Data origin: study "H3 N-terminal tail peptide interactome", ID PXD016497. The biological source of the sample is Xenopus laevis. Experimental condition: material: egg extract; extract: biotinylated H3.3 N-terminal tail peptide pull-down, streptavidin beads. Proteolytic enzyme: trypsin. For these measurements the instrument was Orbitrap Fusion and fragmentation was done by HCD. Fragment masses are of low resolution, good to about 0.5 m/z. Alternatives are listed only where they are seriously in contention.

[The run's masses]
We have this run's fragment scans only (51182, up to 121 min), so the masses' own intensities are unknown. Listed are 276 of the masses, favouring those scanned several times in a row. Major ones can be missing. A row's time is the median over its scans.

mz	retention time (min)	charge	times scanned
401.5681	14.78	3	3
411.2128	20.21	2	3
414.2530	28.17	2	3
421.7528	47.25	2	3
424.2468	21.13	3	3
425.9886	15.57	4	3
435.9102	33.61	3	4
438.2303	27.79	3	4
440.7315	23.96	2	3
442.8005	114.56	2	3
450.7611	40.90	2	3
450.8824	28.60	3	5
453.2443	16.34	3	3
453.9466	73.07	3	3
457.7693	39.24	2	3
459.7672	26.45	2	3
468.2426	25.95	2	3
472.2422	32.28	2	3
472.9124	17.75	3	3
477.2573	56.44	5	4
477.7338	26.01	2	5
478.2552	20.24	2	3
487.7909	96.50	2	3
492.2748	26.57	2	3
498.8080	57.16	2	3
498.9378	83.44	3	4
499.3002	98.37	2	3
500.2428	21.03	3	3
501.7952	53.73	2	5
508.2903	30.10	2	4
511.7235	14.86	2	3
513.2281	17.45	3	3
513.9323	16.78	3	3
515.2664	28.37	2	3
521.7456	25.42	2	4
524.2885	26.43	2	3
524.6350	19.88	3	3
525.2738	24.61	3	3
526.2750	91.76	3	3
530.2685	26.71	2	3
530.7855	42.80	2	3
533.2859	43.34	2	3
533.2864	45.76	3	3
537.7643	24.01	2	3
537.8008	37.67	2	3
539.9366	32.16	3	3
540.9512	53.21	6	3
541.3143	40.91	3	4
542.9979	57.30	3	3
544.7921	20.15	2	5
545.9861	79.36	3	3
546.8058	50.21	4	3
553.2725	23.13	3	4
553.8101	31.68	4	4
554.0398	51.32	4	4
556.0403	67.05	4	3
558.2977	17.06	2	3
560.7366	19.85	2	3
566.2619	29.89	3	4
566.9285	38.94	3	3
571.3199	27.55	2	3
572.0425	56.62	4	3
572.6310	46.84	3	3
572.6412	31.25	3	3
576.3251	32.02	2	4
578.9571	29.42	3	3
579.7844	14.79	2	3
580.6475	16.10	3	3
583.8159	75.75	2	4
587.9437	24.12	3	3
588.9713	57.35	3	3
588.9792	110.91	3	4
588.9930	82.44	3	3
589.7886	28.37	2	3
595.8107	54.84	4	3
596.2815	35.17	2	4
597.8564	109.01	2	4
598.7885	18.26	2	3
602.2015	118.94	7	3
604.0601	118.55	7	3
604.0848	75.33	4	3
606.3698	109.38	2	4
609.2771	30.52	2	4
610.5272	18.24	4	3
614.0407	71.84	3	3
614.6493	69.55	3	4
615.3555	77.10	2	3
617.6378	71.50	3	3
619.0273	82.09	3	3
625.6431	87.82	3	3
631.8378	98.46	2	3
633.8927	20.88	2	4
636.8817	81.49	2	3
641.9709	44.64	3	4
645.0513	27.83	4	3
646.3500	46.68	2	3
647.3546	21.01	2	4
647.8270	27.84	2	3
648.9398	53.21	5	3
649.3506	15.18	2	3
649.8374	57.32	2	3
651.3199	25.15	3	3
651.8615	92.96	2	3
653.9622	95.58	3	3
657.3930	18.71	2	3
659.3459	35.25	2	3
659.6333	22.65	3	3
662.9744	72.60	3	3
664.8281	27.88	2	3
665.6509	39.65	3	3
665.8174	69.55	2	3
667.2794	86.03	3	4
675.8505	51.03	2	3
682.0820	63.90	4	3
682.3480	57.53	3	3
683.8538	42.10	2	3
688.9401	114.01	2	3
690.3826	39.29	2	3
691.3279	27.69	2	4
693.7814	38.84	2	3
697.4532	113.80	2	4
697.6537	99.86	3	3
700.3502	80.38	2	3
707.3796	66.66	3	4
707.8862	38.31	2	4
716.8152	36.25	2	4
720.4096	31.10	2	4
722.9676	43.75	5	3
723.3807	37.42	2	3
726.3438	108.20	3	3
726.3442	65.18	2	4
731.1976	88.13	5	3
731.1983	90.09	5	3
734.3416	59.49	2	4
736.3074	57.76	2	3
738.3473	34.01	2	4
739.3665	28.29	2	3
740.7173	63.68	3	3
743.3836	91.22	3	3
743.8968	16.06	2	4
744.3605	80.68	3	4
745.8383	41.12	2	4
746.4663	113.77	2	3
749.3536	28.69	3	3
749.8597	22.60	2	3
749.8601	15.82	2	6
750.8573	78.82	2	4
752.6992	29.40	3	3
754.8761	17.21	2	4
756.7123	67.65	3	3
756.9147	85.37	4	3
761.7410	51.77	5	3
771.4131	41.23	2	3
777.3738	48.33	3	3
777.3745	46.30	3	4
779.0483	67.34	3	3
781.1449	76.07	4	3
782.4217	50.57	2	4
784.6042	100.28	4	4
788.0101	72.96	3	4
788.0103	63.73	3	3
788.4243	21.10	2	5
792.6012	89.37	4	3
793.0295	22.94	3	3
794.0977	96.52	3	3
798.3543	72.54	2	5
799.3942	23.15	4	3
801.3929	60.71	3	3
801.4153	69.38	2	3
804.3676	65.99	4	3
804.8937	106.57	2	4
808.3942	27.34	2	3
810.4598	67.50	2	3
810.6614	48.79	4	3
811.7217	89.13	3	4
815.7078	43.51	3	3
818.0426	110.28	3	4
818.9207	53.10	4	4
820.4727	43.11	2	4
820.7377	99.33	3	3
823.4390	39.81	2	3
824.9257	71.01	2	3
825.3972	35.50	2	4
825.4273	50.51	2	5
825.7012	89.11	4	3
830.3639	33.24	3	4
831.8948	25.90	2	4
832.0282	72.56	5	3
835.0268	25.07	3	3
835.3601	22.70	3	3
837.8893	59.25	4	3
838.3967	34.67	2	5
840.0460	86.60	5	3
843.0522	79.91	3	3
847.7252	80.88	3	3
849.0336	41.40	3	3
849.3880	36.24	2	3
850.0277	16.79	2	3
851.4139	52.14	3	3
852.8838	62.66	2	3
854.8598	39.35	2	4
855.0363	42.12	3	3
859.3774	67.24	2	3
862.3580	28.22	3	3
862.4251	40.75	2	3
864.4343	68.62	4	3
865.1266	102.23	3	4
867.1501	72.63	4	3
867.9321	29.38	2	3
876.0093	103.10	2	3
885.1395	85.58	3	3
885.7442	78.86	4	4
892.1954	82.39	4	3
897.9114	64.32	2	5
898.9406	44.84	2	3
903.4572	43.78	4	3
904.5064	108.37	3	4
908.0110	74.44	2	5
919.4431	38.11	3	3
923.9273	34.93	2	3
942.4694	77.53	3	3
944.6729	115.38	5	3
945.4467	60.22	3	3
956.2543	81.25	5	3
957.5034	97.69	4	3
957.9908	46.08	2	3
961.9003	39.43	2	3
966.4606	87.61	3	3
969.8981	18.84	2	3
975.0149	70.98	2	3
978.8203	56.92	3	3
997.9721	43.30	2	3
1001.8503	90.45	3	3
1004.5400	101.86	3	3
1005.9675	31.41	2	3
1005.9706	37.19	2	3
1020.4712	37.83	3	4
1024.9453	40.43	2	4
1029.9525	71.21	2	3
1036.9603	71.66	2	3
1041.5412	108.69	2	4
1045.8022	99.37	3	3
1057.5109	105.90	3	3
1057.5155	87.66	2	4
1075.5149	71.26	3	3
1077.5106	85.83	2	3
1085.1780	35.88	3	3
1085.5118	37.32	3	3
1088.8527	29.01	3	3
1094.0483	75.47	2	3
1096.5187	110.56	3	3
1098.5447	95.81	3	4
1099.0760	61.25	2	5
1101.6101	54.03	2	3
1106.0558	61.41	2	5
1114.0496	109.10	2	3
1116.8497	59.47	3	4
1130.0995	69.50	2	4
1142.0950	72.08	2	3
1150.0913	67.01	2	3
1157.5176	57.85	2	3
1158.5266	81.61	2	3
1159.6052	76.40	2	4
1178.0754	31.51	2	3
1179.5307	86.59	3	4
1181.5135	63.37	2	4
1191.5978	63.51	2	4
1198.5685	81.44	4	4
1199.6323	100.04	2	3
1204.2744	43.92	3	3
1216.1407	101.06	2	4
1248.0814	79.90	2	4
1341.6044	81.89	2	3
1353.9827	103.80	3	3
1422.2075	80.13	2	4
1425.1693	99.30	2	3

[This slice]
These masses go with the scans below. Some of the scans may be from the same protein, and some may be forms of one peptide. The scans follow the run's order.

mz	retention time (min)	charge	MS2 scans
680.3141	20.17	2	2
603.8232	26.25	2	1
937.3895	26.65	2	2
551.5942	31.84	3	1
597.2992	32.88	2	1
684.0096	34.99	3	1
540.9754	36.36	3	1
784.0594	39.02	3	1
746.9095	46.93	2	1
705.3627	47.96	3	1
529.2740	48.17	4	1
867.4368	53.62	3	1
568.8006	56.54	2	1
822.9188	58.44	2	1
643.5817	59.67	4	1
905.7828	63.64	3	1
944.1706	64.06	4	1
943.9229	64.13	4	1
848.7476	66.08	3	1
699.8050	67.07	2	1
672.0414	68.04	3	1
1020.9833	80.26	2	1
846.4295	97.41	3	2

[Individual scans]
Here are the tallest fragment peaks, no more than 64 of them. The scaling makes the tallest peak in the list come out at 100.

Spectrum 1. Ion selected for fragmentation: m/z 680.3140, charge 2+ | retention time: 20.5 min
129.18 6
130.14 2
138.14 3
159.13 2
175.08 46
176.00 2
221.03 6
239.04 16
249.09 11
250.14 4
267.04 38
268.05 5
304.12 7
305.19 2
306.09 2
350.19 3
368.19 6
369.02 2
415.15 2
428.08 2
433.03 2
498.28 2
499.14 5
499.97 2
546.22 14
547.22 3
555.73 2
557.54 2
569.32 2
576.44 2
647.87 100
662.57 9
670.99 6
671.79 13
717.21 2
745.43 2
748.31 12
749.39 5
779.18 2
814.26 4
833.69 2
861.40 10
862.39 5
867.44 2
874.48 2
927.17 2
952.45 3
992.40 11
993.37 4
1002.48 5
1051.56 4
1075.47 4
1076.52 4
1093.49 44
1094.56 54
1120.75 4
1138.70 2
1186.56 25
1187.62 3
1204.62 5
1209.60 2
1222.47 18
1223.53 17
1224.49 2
Peak identities: [(175.08, "y1 +R"), (304.12, "y2 +E"), (546.22, "y4 +LE"), (748.31, "y6 +SD"), (861.40, "y7 +I"), (992.40, "y8 +M"), (1093.49, "y9 +T"), (1222.47, "y10 +E"), (267.04, "b2 +HE"), (368.19, "b3 +T"), (499.14, "b4 +M"), (814.26, "b7 +ISD"), (415.15, "y3-H2O"), (1075.47, "y9-H2O"), (1076.52, "y9-NH3"), (1204.62, "y10-H2O"), (249.09, "b2-H2O"), (239.04, "a2"), (499.97, "b4 isotope"), (749.39, "y6 isotope"), (862.39, "y7 isotope"), (993.37, "y8 isotope"), (1223.53, "y10 isotope")]
Top candidate: HETMISDLEER
Confidence: 0.99
Could also be: -
Protein: Myosin-9 (myh9.L, O93522)

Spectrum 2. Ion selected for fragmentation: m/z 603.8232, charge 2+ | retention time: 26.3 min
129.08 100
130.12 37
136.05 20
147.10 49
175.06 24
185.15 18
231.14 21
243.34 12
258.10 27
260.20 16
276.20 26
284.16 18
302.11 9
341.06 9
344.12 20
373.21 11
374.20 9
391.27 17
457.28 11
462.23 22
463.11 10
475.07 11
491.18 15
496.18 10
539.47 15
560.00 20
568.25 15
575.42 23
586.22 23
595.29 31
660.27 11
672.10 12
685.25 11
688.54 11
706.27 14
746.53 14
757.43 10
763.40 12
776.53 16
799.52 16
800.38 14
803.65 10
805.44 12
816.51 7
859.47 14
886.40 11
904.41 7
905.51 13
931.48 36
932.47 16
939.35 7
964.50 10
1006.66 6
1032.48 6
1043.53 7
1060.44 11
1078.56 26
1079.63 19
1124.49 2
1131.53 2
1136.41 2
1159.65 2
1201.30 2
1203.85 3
Peak identities: [(147.10, "y1 +K"), (462.23, "y4 +GEE"), (575.42, "y5 +L"), (688.54, "y6 +L"), (816.51, "y7 +Q"), (931.48, "y8 +D"), (1078.56, "y9 +F"), (391.27, "b3 +KFD"), (129.08, "y1-H2O"), (373.21, "b3-H2O"), (1043.53, "b9-NH3"), (491.18, "a4"), (1032.48, "a9"), (258.10, "b2-H2O or y2-H2O"), (276.20, "y2 or b2"), (595.29, "p-H2O(2+)"), (932.47, "y8 isotope"), (1079.63, "y9 isotope")]
Top candidate: KFDQLLGEEK
Confidence: 0.99
Could also be: -
Protein: Myosin-9 (myh9.L, O93522)

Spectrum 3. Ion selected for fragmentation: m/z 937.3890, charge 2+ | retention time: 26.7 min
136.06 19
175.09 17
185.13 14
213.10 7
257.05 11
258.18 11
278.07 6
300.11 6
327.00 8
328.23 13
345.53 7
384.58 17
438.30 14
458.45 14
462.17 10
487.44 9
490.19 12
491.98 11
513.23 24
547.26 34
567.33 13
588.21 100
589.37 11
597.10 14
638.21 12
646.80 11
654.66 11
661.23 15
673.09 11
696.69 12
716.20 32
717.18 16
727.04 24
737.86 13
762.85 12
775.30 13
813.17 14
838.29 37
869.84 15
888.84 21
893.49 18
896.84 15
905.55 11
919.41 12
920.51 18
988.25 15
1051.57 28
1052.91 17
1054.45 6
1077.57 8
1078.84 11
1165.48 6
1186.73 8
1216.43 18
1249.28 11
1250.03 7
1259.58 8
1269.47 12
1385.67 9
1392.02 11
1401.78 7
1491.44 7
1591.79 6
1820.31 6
Peak identities: [(438.30, "y3 +YQK"), (638.21, "y5 +TV"), (1269.47, "y11"), (213.10, "b2 +DP"), (327.00, "b3 +N"), (490.19, "b4 +Y"), (257.05, "y2-H2O"), (920.51, "y8-H2O"), (588.21, "b5-NH3"), (716.20, "b6-H2O"), (919.41, "b8-NH3"), (185.13, "a2"), (462.17, "a4"), (136.06, "imm. Y"), (589.37, "b5-NH3 isotope")]
Top candidate: DPNYDESDQGDTVYQK
Confidence: 0.90
Could also be: -
Protein: Programmed cell death protein 4 (MGC69154, A0A8J1LID9)

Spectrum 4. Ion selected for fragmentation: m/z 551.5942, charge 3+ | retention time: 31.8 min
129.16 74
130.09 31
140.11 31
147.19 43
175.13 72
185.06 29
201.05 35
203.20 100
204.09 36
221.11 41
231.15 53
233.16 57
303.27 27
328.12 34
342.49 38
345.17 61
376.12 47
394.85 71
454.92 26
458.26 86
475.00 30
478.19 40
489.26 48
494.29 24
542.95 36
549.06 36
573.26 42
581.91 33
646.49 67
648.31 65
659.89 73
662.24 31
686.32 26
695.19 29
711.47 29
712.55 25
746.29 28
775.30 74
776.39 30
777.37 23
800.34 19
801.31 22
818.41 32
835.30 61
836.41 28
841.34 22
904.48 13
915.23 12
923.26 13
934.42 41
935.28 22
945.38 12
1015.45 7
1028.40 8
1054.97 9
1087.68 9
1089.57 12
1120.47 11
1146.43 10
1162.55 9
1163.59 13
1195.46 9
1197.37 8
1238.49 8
Peak identities: [(147.19, "y1 +K"), (303.27, "y3 +VG"), (835.30, "y8"), (934.42, "y9 +V"), (1162.55, "y11 +DL"), (581.91, "y11(2+)"), (646.49, "y12(2+) +E"), (475.00, "y13(3+) +M"), (231.15, "b2 +TE"), (818.41, "b7"), (1120.47, "b10 +SSK"), (800.34, "b7-H2O"), (203.20, "a2"), (836.41, "y8 isotope"), (935.28, "y9 isotope")]
Top candidate: TEMEDLVSSKDDVGK
Confidence: 0.99
Could also be: -
Protein: Myosin-9 (myh9.L, O93522)

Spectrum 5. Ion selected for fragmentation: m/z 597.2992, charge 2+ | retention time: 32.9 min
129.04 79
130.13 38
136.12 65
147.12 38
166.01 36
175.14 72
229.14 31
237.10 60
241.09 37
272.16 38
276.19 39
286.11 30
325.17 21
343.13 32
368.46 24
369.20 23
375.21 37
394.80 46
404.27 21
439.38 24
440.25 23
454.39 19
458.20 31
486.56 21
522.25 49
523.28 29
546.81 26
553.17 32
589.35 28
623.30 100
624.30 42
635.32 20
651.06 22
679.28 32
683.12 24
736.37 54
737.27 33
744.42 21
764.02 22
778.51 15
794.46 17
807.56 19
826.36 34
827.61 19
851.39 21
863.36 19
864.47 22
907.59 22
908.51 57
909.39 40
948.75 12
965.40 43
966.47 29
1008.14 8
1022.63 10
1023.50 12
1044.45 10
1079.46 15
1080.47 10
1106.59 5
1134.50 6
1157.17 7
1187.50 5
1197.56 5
Peak identities: [(175.14, "y1 +R"), (276.19, "y2 +T"), (375.21, "y3 +V"), (522.25, "y4 +F"), (623.30, "y5 +T"), (736.37, "y6 +I"), (369.20, "y6(2+)"), (851.39, "y7 +D"), (908.51, "y8 +G"), (965.40, "y9 +G"), (1022.63, "y10 +G"), (1079.46, "y11 +G"), (229.14, "b4"), (286.11, "b5 +G"), (343.13, "b6 +G"), (458.20, "b7 +D"), (325.17, "b6-H2O"), (553.17, "b8-H2O"), (624.30, "y5 isotope"), (737.27, "y6 isotope"), (909.39, "y8 isotope"), (966.47, "y9 isotope"), (1080.47, "y11 isotope")]
Top candidate: GGGGGGDITFVTR
Confidence: 0.99
Could also be: -
Protein: Myosin-9 (myh9.L, O93522)

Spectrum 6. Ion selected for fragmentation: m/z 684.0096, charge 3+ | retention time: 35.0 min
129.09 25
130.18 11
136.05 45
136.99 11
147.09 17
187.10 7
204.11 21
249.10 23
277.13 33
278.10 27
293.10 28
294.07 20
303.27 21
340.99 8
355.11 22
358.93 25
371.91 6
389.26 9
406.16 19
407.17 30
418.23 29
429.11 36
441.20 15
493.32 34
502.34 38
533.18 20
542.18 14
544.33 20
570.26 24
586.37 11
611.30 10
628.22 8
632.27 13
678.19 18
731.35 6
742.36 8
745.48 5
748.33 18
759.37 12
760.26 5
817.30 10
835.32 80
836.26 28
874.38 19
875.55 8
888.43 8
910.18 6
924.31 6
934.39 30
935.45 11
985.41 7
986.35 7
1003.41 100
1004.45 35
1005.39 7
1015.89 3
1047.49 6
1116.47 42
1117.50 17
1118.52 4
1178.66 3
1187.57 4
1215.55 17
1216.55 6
Compared with scan 4, this peptide measures about 397.25 Da heavier. The peaks in common include scan 4's y1, y3, y8 and y9. Moved by the same mass: scan 4's b2 to 628.22 (b5 here), b7 to 1215.55 (b10 here).
Peak identities: [(147.09, "y1 +K"), (204.11, "y2 +G"), (303.27, "y3 +V"), (418.23, "y4 +D"), (533.18, "y5 +D"), (748.33, "y7 +SK"), (835.32, "y8 +S"), (934.39, "y9 +V"), (1047.49, "y10 +L"), (628.22, "b5"), (888.43, "b7 +ME"), (1003.41, "b8 +D"), (502.34, "b8(2+)"), (1116.47, "b9 +L"), (1215.55, "b10 +V"), (874.38, "b15(2+)"), (129.09, "y1-H2O"), (187.10, "y2-NH3"), (611.30, "b5-NH3"), (742.36, "b6-NH3"), (985.41, "b8-H2O"), (986.35, "b8-NH3"), (759.37, "b6 or b13(2+)"), (817.30, "b14(2+) or y8-H2O"), (678.19, "p-H2O(3+)"), (836.26, "y8 isotope"), (935.45, "y9 isotope"), (1004.45, "b8 isotope"), (1117.50, "b9 isotope"), (1216.55, "b10 isotope")]
Top candidate: QLRTEMEDLVSSKDDVGK
Confidence: 0.99
Could also be: -
Protein: Myosin-9 (myh9.L, O93522)

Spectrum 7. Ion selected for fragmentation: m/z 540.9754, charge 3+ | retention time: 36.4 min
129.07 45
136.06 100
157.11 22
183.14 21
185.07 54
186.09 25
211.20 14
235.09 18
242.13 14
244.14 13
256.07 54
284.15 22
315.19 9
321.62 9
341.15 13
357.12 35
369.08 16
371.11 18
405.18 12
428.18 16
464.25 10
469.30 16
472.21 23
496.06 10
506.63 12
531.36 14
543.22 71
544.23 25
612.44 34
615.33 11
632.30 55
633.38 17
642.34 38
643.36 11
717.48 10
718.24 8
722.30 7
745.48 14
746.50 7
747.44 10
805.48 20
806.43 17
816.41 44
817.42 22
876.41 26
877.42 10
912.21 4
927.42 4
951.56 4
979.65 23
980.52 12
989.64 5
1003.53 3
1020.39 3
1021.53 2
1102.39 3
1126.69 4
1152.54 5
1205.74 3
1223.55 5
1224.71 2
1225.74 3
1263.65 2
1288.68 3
Peak identities: [(284.15, "y2 +HK"), (371.11, "y3 +S"), (472.21, "y4 +T"), (543.22, "y5 +A"), (642.34, "y6 +V"), (321.62, "y6(2+)"), (805.48, "y7 +Y"), (876.41, "y8 +A"), (989.64, "y9 +L"), (1152.54, "y10 +Y"), (341.15, "b3 +KVI"), (469.30, "b4 +Q"), (235.09, "b4(2+)"), (632.30, "b5 +Y"), (745.48, "b6 +L"), (816.41, "b7 +A"), (979.65, "b8 +Y"), (129.07, "y1-H2O"), (1263.65, "y11-NH3"), (615.33, "b5-NH3"), (951.56, "a8"), (136.06, "imm. Y"), (544.23, "y5 isotope"), (633.38, "b5 isotope"), (643.36, "y6 isotope"), (746.50, "b6 isotope"), (817.42, "b7 isotope"), (877.42, "y8 isotope"), (980.52, "b8 isotope")]
Top candidate: KVIQYLAYVATSHK
Confidence: 0.99
Could also be: -
Protein: Myosin-9 (myh9.L, O93522)

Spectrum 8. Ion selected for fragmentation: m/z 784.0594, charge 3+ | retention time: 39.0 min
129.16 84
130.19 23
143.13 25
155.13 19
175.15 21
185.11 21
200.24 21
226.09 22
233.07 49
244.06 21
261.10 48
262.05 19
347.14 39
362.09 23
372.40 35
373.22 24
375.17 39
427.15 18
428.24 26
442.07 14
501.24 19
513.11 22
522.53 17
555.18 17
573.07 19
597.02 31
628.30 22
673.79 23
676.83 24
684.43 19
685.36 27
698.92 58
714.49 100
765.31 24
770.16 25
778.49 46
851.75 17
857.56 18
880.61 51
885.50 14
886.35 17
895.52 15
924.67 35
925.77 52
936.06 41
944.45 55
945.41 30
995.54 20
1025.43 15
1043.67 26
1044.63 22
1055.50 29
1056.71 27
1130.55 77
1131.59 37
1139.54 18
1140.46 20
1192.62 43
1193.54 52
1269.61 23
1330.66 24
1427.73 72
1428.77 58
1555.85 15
Peak identities: [(372.40, "y3 +PKK"), (628.30, "y5 +QQ"), (857.56, "y7 +TQ"), (944.45, "y8 +S"), (1043.67, "y9 +V"), (522.53, "y9(2+)"), (1130.55, "y10 +S"), (1330.66, "y12 +SI"), (1427.73, "y13 +P"), (714.49, "y13(2+)"), (1555.85, "y15 +GA"), (778.49, "y15(2+)"), (851.75, "y16(2+) +F"), (880.61, "y17(2+) +G"), (261.10, "b2 +ME"), (362.09, "b3 +T"), (925.77, "b18(2+)"), (1025.43, "y9-H2O"), (233.07, "a2"), (945.41, "y8 isotope"), (1044.63, "y9 isotope"), (1131.59, "y10 isotope"), (1428.77, "y13 isotope")]
Top candidate: METTQGFGAPSISVSTQQQPKK
Confidence: 0.99
Could also be: -
Protein: LIM domain containing preferred translocation partner in lipoma L homeolog isoform X1 (lpp.L, A0A1L8GA84)

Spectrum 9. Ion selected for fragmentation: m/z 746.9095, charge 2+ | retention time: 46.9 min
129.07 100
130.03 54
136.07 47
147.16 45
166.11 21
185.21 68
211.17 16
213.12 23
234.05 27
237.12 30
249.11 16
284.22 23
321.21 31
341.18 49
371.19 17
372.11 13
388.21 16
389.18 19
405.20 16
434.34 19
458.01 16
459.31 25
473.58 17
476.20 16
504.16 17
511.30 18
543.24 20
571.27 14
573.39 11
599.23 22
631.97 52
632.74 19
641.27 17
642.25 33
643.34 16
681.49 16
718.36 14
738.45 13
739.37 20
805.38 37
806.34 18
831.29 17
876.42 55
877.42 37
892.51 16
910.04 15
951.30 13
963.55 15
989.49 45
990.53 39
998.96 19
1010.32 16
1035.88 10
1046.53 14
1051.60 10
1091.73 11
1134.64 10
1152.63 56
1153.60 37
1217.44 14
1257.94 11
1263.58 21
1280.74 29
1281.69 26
Relative to scan 7, the neutral mass is about 128.10 Da lighter. Shared peaks include scan 7's y2, y3, y5, y6, y7, y8, y9 and y10. Shifted by that mass: that scan's b3 to 213.12 (b2 here), b4 to 341.18 (b3 here), b5 to 504.16 (b4 here).
Peak identities: [(147.16, "y1 +K"), (284.22, "y2 +H"), (371.19, "y3 +S"), (543.24, "y5 +AT"), (642.25, "y6 +V"), (805.38, "y7 +Y"), (876.42, "y8 +A"), (989.49, "y9 +L"), (1152.63, "y10 +Y"), (1280.74, "y11 +Q"), (213.12, "b2 +VI"), (341.18, "b3 +Q"), (504.16, "b4 +Y"), (129.07, "y1-H2O"), (1263.58, "y11-NH3"), (599.23, "b5-H2O"), (185.21, "a2"), (476.20, "a4"), (136.07, "imm. Y"), (643.34, "y6 isotope"), (806.34, "y7 isotope"), (877.42, "y8 isotope"), (1153.60, "y10 isotope"), (1281.69, "y11 isotope")]
Top candidate: VIQYLAYVATSHK
Confidence: 0.99
Could also be: -
Protein: Myosin-9 (myh9.L, O93522)

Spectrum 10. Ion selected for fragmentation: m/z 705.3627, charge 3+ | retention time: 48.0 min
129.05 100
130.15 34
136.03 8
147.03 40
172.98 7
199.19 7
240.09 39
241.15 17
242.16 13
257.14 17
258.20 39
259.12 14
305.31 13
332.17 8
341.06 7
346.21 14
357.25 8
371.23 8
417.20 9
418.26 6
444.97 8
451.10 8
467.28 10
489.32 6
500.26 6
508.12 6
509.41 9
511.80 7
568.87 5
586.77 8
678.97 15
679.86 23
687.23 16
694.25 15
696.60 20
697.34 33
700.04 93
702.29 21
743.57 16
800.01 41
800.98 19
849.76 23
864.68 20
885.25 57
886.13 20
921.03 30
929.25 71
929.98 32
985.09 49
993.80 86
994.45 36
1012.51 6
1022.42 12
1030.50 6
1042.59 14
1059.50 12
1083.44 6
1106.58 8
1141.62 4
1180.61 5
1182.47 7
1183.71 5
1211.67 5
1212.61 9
Peak identities: [(147.03, "y1 +K"), (346.21, "y3 +AQ"), (417.20, "y4 +A"), (679.86, "y13(2+)"), (743.57, "y14(2+) +Q"), (800.01, "y15(2+) +L"), (864.68, "y16(2+) +E"), (929.25, "y17(2+) +E"), (993.80, "y18(2+) +E"), (258.20, "b2 +KE"), (1012.51, "b9"), (1083.44, "b10 +A"), (849.76, "b15(2+)"), (885.25, "b16(2+) +A"), (129.05, "y1-H2O"), (257.14, "y2-H2O"), (240.09, "b2-H2O")]
Top candidate: KEEELQAALARAEEEAAQK
Confidence: 0.99
Could also be: -
Protein: Myosin-9 (myh9.L, O93522)

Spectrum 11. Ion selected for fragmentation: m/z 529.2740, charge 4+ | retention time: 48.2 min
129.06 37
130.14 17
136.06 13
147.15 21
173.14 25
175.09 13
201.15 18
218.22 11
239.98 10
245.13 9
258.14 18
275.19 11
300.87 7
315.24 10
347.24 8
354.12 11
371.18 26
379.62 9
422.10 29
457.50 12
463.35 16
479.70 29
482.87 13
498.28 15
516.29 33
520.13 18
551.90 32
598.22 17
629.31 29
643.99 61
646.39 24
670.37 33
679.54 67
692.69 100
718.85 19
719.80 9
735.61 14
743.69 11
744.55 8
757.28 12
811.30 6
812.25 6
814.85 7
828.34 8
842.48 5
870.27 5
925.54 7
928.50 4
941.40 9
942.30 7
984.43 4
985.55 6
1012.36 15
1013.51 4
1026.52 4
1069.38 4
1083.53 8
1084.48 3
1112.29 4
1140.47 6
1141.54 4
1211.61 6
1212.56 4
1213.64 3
The same neutral mass as scan 10, at another charge and at about the same time. The peaks in common include scan 10's b2, b10, y1, y13(2+) and y14(2+).
Peak identities: [(147.15, "y1 +K"), (275.19, "y2 +Q"), (551.90, "y10(2+)"), (643.99, "y12(2+) +AL"), (679.54, "y13(2+) +A"), (743.69, "y14(2+) +Q"), (258.14, "b2 +KE"), (629.31, "b5 +EEL"), (315.24, "b5(2+)"), (757.28, "b6 +Q"), (828.34, "b7 +A"), (1083.53, "b10 +ALA"), (129.06, "y1-H2O"), (670.37, "y13-H2O(2+)"), (811.30, "b7-NH3"), (516.29, "y9(2+) or b4"), (1084.48, "b10 isotope")]
Top candidate: KEEELQAALARAEEEAAQK
Confidence: 0.99
Could also be: -
Protein: Myosin-9 (myh9.L, O93522)

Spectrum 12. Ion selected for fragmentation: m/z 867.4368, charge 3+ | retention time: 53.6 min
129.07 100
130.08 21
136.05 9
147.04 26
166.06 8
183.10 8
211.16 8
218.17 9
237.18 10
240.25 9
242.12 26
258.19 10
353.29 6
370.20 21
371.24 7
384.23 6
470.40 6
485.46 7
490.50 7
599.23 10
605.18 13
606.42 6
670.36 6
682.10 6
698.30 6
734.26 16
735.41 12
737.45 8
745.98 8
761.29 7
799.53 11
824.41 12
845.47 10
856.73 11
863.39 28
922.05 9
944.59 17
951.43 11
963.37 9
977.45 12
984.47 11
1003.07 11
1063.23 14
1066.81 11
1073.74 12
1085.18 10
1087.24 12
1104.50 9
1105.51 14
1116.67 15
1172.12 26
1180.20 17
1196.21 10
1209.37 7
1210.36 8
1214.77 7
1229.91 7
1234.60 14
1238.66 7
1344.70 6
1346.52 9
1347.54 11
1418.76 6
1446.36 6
Peak identities: [(147.04, "y1 +K"), (218.17, "y2 +A"), (605.18, "y5 +EEE"), (734.26, "y6 +E"), (863.39, "y7 +E"), (1104.50, "y9 +QL"), (1346.52, "y11 +LE"), (944.59, "y16(2+)"), (1066.81, "y18(2+) +ED"), (1180.20, "y20(2+) +QV"), (242.12, "b2 +LK"), (370.20, "b3 +Q"), (1063.23, "b18(2+)"), (129.07, "y1-H2O"), (353.29, "b3-NH3"), (371.24, "b3 isotope")]
Top candidate: LKQVEDEKNGLLEQLEEEEEAK
Confidence: 0.99
Could also be: -
Protein: a variant or close relative of Myosin-9 (myh9.L, O93522)

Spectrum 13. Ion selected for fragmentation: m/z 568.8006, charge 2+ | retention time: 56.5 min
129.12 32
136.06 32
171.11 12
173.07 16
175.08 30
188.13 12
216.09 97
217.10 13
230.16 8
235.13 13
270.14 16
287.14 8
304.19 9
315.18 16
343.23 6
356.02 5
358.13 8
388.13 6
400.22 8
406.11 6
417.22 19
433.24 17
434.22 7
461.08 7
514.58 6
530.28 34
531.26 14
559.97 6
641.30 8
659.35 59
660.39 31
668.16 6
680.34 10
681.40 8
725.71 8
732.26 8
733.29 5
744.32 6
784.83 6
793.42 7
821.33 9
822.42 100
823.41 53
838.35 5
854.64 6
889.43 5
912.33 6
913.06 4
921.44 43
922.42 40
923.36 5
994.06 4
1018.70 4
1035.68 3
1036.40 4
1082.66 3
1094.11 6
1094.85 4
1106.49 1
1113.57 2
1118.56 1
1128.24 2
Peak identities: [(175.08, "y1 +R"), (304.19, "y2 +E"), (417.22, "y3 +L"), (530.28, "y4 +L"), (659.35, "y5 +E"), (822.42, "y6 +Y"), (921.44, "y7 +V"), (216.09, "b2 +TN"), (315.18, "b3 +V"), (400.22, "y3-NH3"), (641.30, "y5-H2O"), (188.13, "a2"), (559.97, "p-H2O(2+)"), (136.06, "imm. Y"), (531.26, "y4 isotope"), (660.39, "y5 isotope"), (823.41, "y6 isotope")]
Top candidate: TNVYELLER
Confidence: 0.99
Could also be: -
Protein: tRNA wybutosine-synthesizing protein 2 homolog (trmt12.L, A0A1L8F6S2)

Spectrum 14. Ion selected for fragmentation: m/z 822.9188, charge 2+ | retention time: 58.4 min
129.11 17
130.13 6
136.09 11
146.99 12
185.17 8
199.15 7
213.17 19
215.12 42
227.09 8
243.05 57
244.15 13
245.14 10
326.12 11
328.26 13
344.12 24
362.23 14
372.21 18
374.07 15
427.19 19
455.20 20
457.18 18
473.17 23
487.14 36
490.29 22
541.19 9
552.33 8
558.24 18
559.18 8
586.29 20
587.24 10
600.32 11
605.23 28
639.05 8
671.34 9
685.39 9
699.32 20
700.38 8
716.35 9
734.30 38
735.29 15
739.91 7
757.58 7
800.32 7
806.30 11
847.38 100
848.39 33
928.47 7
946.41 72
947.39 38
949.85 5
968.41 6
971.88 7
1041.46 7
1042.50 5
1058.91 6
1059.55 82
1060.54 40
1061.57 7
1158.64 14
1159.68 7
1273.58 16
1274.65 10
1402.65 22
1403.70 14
Peak identities: [(146.99, "y1 +K"), (362.23, "y3 +NT"), (490.29, "y4 +Q"), (605.23, "y5 +D"), (734.30, "y6 +E"), (847.38, "y7 +L"), (946.41, "y8 +V"), (1059.55, "y9 +L"), (1158.64, "y10 +V"), (1273.58, "y11 +D"), (1402.65, "y12 +E"), (243.05, "b2 +LE"), (372.21, "b3 +E"), (487.14, "b4 +D"), (586.29, "b5 +V"), (699.32, "b6 +L"), (129.11, "y1-H2O"), (473.17, "y4-NH3"), (716.35, "y6-H2O"), (928.47, "y8-H2O"), (1041.46, "y9-H2O"), (757.58, "y13-H2O(2+)"), (215.12, "a2"), (558.24, "a5"), (671.34, "a6"), (344.12, "a3 or y3-H2O"), (700.38, "b6 isotope"), (735.29, "y6 isotope"), (848.39, "y7 isotope"), (947.39, "y8 isotope"), (1060.54, "y9 isotope"), (1159.68, "y10 isotope"), (1274.65, "y11 isotope"), (1403.70, "y12 isotope")]
Top candidate: LEEDVLVLEDQNTK
Confidence: 0.99
Could also be: -
Protein: Myosin-9 (myh9.L, O93522)

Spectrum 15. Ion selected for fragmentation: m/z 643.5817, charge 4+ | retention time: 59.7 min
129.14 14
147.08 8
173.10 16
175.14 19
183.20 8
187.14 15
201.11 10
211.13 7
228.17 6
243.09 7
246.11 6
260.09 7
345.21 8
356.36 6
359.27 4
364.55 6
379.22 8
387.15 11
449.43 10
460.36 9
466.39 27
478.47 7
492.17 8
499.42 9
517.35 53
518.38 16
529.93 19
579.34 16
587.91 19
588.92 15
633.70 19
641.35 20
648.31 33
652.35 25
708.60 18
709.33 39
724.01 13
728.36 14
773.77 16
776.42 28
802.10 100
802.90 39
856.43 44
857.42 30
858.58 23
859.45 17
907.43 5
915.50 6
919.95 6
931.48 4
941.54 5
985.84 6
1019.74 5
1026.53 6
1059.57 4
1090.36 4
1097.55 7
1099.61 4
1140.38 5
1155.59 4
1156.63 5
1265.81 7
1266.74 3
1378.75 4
Peak identities: [(175.14, "y1 +R"), (246.11, "y2 +A"), (345.21, "y6(2+)"), (931.48, "y8 +LE"), (466.39, "y8(2+)"), (652.35, "y11(2+) +QED"), (709.33, "y12(2+) +L"), (773.77, "y13(2+) +E"), (802.10, "y14(2+) +G"), (641.35, "b5"), (728.36, "b6 +S"), (856.43, "b7 +Q"), (1026.53, "b9 +IG"), (1155.59, "b10 +E"), (776.42, "b20(3+)"), (228.17, "y2-H2O"), (1378.75, "b12-H2O"), (941.54, "a8"), (857.42, "b7 isotope")]
Top candidate: IRELESQIGELQEDLESERAAR
Confidence: 0.98
Could also be: -
Protein: Myosin-9 (myh9.L, O93522)

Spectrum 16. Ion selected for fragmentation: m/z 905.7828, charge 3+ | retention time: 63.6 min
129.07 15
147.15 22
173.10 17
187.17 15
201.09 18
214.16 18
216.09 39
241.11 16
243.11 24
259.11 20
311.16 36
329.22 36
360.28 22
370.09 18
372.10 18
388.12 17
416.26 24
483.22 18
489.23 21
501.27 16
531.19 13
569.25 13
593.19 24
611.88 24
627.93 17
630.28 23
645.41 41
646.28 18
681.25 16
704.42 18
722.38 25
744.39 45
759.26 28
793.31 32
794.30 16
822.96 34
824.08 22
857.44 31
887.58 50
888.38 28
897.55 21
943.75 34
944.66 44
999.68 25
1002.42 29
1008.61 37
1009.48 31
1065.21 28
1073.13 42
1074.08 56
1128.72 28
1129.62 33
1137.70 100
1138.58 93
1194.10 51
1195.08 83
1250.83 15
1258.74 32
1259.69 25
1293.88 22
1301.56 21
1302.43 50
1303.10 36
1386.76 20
Peak identities: [(147.15, "y1 +K"), (416.26, "y3 +RL"), (645.41, "y5 +ND"), (744.39, "y6 +V"), (857.44, "y7 +L"), (1258.74, "y11"), (1386.76, "y12 +Q"), (822.96, "y14(2+) +EE"), (887.58, "y15(2+) +E"), (943.75, "y16(2+) +L"), (1008.61, "y17(2+) +E"), (1073.13, "y18(2+) +E"), (1137.70, "y19(2+) +E"), (1194.10, "y20(2+) +L"), (1301.56, "y22(2+) +SQ"), (201.09, "b2 +IS"), (329.22, "b3 +Q"), (129.07, "y1-H2O"), (243.11, "y2-NH3"), (999.68, "y17-H2O(2+)"), (1128.72, "y19-H2O(2+)"), (311.16, "b3-H2O"), (173.10, "a2"), (646.28, "y5 isotope"), (1259.69, "y11 isotope")]
Top candidate: ISQLEEELEEEQGNTELVNDRLK
Confidence: 0.99
Could also be: -
Protein: a variant or close relative of Myosin-9 (myh9.L, O93522)

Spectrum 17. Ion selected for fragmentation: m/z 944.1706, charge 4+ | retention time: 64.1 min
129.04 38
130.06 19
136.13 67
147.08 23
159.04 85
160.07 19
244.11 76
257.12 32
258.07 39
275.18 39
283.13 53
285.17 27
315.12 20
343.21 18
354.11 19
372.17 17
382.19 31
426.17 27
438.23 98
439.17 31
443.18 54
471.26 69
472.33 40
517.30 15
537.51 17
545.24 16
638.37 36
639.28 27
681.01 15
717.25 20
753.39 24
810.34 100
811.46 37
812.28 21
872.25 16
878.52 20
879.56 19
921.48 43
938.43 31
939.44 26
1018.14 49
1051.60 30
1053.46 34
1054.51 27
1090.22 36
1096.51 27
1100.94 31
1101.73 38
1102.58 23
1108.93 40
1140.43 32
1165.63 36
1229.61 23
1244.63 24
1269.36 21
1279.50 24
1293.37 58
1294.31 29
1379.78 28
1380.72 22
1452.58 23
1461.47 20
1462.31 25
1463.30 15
Peak identities: [(147.08, "y1 +K"), (275.18, "y2 +Q"), (438.23, "y3 +Y"), (638.37, "y5 +TV"), (810.34, "y7 +GD"), (938.43, "y8 +Q"), (1053.46, "y9 +D"), (1140.43, "y10 +S"), (1108.93, "y19(2+)"), (1229.61, "y21(2+) +EL"), (1293.37, "y22(2+) +Q"), (1379.78, "y24(2+) +GD"), (1461.47, "y25(2+) +Y"), (1101.73, "y29(3+)"), (343.21, "b3 +GVW"), (471.26, "b5 +GA"), (872.25, "b17(2+)"), (257.12, "y2-H2O"), (921.48, "y8-NH3"), (382.19, "b4-H2O"), (315.12, "a3"), (372.17, "a4"), (129.04, "a2 or y1-H2O"), (753.39, "y6 or b8"), (1452.58, "y25-NH3(2+) or y25-H2O(2+)"), (136.13, "imm. Y"), (159.04, "imm. W"), (439.17, "y3 isotope"), (811.46, "y7 isotope")]
Top candidate: GVWGAPGQVYGDQELDARDPNYDESDQGDTVYQK at M+1
Confidence: 0.40
Could also be: GVWGAPGQVYGDQELDARDPN(deam)YDESDQGDTVYQK (prob. 0.40)
Protein: Programmed cell death protein 4 (MGC69154, A0A8J1LID9), if the peptide is right

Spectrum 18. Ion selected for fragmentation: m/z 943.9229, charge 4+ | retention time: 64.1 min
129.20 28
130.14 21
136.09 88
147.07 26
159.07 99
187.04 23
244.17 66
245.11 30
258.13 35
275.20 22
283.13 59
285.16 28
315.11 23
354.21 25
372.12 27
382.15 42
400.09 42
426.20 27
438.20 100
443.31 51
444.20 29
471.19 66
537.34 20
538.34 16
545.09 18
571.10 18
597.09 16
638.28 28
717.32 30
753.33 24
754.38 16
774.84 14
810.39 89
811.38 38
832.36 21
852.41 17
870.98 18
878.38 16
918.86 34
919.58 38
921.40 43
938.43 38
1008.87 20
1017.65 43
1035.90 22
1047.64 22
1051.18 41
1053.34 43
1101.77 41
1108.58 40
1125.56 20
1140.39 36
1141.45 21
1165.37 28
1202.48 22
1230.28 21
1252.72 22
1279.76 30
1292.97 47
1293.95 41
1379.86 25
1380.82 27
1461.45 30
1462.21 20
Peak identities: [(147.07, "y1 +K"), (275.20, "y2 +Q"), (438.20, "y3 +Y"), (537.34, "y4 +V"), (638.28, "y5 +T"), (810.39, "y7 +GD"), (938.43, "y8 +Q"), (1053.34, "y9 +D"), (1140.39, "y10 +S"), (1051.18, "y18(2+)"), (1108.58, "y19(2+) +D"), (1165.37, "y20(2+) +L"), (1379.86, "y24(2+)"), (1461.45, "y25(2+) +Y"), (1101.77, "y29(3+)"), (400.09, "b4"), (471.19, "b5 +A"), (852.41, "b9"), (1252.72, "b23(2+)"), (258.13, "y2-NH3"), (921.40, "y8-NH3"), (382.15, "b4-H2O"), (1047.64, "b20-H2O(2+)"), (315.11, "a3"), (372.12, "a4"), (753.33, "y6 or b8"), (136.09, "imm. Y"), (159.07, "imm. W"), (811.38, "y7 isotope"), (1141.45, "y10 isotope")]
Top candidate: GVWGAPGQVYGDQELDARDPNYDESDQGDTVYQK
Confidence: 0.99
Could also be: -
Protein: Programmed cell death protein 4 (MGC69154, A0A8J1LID9)

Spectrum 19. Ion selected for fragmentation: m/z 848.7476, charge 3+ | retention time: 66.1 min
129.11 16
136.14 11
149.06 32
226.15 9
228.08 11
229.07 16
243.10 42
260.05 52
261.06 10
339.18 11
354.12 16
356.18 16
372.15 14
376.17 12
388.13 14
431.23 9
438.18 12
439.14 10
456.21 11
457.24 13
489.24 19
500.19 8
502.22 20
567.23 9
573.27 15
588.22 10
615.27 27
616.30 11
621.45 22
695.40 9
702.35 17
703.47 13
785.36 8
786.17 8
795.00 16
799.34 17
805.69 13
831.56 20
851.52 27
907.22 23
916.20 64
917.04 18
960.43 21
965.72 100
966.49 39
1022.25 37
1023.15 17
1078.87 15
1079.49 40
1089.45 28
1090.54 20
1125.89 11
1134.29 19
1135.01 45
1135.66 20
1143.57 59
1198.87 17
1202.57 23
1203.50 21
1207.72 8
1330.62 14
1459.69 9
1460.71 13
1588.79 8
Peak identities: [(431.23, "y3 +RQK"), (573.27, "y5 +AA"), (702.35, "y6 +E"), (960.43, "y8 +EE"), (1089.45, "y9 +E"), (1202.57, "y10 +L"), (1330.62, "y11 +Q"), (1459.69, "y12 +E"), (1588.79, "y13 +E"), (795.00, "y13(2+)"), (851.52, "y14(2+) +L"), (916.20, "y15(2+) +E"), (965.72, "y16(2+) +V"), (1079.49, "y18(2+) +NI"), (260.05, "b2 +MQ"), (388.13, "b3 +Q"), (615.27, "b5 +NI"), (1135.66, "b19(2+)"), (129.11, "y1-H2O"), (502.22, "b4 or y4"), (1022.25, "y17(2+) or b17(2+)"), (616.30, "b5 isotope"), (1090.54, "y9 isotope"), (1203.50, "y10 isotope")]
Top candidate: MQQNIVELEEQLEEEEAARQK
Confidence: 0.99
Could also be: -
Protein: Myosin-9 (myh9.L, O93522)

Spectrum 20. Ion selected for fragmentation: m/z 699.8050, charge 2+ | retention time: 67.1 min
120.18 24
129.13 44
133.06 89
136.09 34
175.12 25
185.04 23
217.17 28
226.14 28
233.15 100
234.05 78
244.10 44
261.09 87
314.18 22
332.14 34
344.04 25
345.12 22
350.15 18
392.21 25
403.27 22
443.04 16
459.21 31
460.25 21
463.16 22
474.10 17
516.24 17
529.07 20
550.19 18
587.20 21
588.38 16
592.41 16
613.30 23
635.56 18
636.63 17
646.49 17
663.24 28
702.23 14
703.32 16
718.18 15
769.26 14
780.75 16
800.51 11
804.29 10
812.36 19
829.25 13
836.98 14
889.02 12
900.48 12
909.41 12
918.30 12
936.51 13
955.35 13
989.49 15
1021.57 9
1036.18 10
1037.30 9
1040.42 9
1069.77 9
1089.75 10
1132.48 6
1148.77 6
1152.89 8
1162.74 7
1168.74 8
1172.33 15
Peak identities: [(133.06, "y1 +N"), (261.09, "b2 +LF"), (392.21, "b3 +M"), (463.16, "b4 +A"), (663.24, "b6 +EA"), (587.20, "y5-H2O"), (718.18, "y6-H2O"), (918.30, "y8-H2O"), (233.15, "a2")]
Top candidate: LFMAEAMQDQTN
Confidence: 0.99
Could also be: -
Protein: Eukaryotic translation initiation factor 3 subunit H (EIF3H, A0A974CPR7)

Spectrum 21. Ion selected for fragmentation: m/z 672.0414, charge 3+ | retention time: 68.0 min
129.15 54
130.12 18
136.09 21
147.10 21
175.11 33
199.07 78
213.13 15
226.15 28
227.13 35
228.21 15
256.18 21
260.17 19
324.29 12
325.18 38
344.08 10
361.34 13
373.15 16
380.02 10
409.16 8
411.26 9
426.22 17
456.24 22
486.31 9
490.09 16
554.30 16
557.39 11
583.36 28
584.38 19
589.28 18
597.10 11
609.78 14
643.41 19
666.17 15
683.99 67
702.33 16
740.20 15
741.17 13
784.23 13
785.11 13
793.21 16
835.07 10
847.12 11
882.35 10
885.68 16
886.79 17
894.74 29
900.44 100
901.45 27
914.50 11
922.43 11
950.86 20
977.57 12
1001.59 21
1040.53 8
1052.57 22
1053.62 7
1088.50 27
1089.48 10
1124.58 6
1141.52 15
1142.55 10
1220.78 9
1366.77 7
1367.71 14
Peak identities: [(147.10, "y1 +K"), (260.17, "y2 +L"), (373.15, "y3 +L"), (486.31, "y4 +L"), (583.36, "y5 +P"), (1141.52, "y10"), (1366.77, "y12 +PK"), (683.99, "y12(2+)"), (894.74, "y15(2+) +EYE"), (950.86, "y16(2+) +L"), (227.13, "b2 +LL"), (129.15, "y1-H2O"), (1124.58, "y10-NH3"), (199.07, "a2"), (666.17, "p-H2O(3+)"), (136.09, "imm. Y"), (1142.55, "y10 isotope")]
Top candidate: LLEYEPKSEDQVPLLLK
Confidence: 0.99
Could also be: -
Protein: Vacuolar protein sorting-associated protein 16 homolog (vps16.S, A0A1L8HBP7)

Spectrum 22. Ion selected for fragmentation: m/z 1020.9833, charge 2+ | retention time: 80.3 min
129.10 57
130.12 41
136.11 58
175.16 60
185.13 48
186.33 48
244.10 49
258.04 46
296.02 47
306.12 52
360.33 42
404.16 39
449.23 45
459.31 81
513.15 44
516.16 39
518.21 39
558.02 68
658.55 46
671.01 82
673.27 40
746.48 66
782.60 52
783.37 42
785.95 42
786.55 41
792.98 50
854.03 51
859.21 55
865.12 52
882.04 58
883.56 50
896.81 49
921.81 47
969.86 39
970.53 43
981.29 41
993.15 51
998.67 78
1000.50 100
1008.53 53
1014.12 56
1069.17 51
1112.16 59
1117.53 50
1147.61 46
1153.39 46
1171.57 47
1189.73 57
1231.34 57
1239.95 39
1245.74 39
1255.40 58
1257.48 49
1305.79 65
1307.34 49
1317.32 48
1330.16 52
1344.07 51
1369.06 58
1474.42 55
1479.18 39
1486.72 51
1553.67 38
Peak identities: [(516.16, "y4"), (981.29, "y8"), (1231.34, "y10 +IH"), (244.10, "b2 +KD"), (558.02, "b6"), (671.01, "b7 +L"), (136.11, "imm. Y")]
Top candidate: KDTGGVLHIHHNVDCYCK at M+2
Confidence: 0.35
Could also be: -
Protein: tRNA wybutosine-synthesizing protein 2 homolog (trmt12.L, A0A1L8F6S2), if the peptide is right

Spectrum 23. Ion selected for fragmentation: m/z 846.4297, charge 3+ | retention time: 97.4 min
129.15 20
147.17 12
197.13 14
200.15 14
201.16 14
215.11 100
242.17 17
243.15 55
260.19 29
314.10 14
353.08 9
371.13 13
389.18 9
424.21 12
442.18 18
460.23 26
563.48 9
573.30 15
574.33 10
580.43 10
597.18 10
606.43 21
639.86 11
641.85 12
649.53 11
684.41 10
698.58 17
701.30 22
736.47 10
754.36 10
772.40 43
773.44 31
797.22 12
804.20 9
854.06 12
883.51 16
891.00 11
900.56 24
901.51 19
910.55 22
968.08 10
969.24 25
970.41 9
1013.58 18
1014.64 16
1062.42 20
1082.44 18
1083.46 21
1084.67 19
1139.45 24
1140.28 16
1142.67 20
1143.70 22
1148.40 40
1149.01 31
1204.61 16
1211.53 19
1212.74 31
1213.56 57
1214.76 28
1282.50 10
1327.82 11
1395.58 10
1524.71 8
Peak identities: [(147.17, "y1 +K"), (260.19, "y2 +L"), (389.18, "y3 +E"), (460.23, "y4 +A"), (573.30, "y5 +I"), (772.40, "y7 +AQ"), (900.56, "y8 +Q"), (1013.58, "y9 +L"), (1142.67, "y10 +E"), (1213.56, "y11 +A"), (854.06, "y15(2+)"), (968.08, "y17(2+) +DL"), (1062.42, "y19(2+) +ST"), (1148.40, "y21(2+) +GD"), (1212.74, "y22(2+) +E"), (243.15, "b2 +LE"), (1083.46, "b10"), (1211.53, "b11 +Q"), (606.43, "b11(2+)"), (1395.58, "b13 +IA"), (698.58, "b13(2+)"), (1524.71, "b14 +E"), (129.15, "y1-H2O"), (242.17, "y2-H2O"), (684.41, "y6-NH3"), (215.11, "a2"), (701.30, "y6 or b7-NH3"), (883.51, "b16(2+) or y8-NH3")]
Top candidate: LEGDSTDLHDQIAELQAQIAELK
Confidence: 0.99
Could also be: -
Protein: Myosin-9 (myh9.L, O93522)

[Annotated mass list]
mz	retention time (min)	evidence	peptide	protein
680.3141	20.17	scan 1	HETMISDLEER	myh9.L
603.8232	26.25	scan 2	KFDQLLGEEK	myh9.L
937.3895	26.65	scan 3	DPNYDESDQGDTVYQK	Programmed cell death protein 4 (A0A8J1LID9)
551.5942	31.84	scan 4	TEMEDLVSSKDDVGK	myh9.L
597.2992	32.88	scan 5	GGGGGGDITFVTR	myh9.L
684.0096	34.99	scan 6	QLRTEMEDLVSSKDDVGK	myh9.L
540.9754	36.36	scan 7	KVIQYLAYVATSHK	myh9.L
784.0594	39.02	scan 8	METTQGFGAPSISVSTQQQPKK	lpp.L
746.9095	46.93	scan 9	VIQYLAYVATSHK	myh9.L
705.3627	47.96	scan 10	KEEELQAALARAEEEAAQK	myh9.L
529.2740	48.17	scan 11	KEEELQAALARAEEEAAQK	myh9.L
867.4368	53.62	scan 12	LKQVEDEKNGLLEQLEEEEEAK	a variant or close relative of myh9.L
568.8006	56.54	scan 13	TNVYELLER	trmt12.L
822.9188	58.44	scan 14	LEEDVLVLEDQNTK	myh9.L
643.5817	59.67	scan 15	IRELESQIGELQEDLESERAAR	myh9.L
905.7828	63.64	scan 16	ISQLEEELEEEQGNTELVNDRLK	a variant or close relative of myh9.L
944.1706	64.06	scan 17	GVWGAPGQVYGDQELDARDPNYDESDQGDTVYQK at M+1 (only a guess)	Programmed cell death protein 4 (A0A8J1LID9), if the peptide is right
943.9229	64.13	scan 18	GVWGAPGQVYGDQELDARDPNYDESDQGDTVYQK	Programmed cell death protein 4 (A0A8J1LID9)
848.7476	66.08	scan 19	MQQNIVELEEQLEEEEAARQK	myh9.L
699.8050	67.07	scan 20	LFMAEAMQDQTN	EIF3H
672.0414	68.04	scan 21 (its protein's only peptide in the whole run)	LLEYEPKSEDQVPLLLK	vps16.S (rests on one peptide)
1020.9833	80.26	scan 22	KDTGGVLHIHHNVDCYCK at M+2 (only a guess)	trmt12.L, if the peptide is right
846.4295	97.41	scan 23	LEGDSTDLHDQIAELQAQIAELK	myh9.L

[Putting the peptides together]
- Scans 1, 2, 4, 5, 6, 7, 9, 10, 11, 12, 14, 15, 16, 19 and 23: 14 peptides of Myosin-9 (myh9.L, O93522) or of its close relatives.
- Scans 3 and 18: 2 peptides of Programmed cell death protein 4 (MGC69154, A0A8J1LID9). These scans cover residues 139-172 of its 484 residues. Scan 17 may belong here too.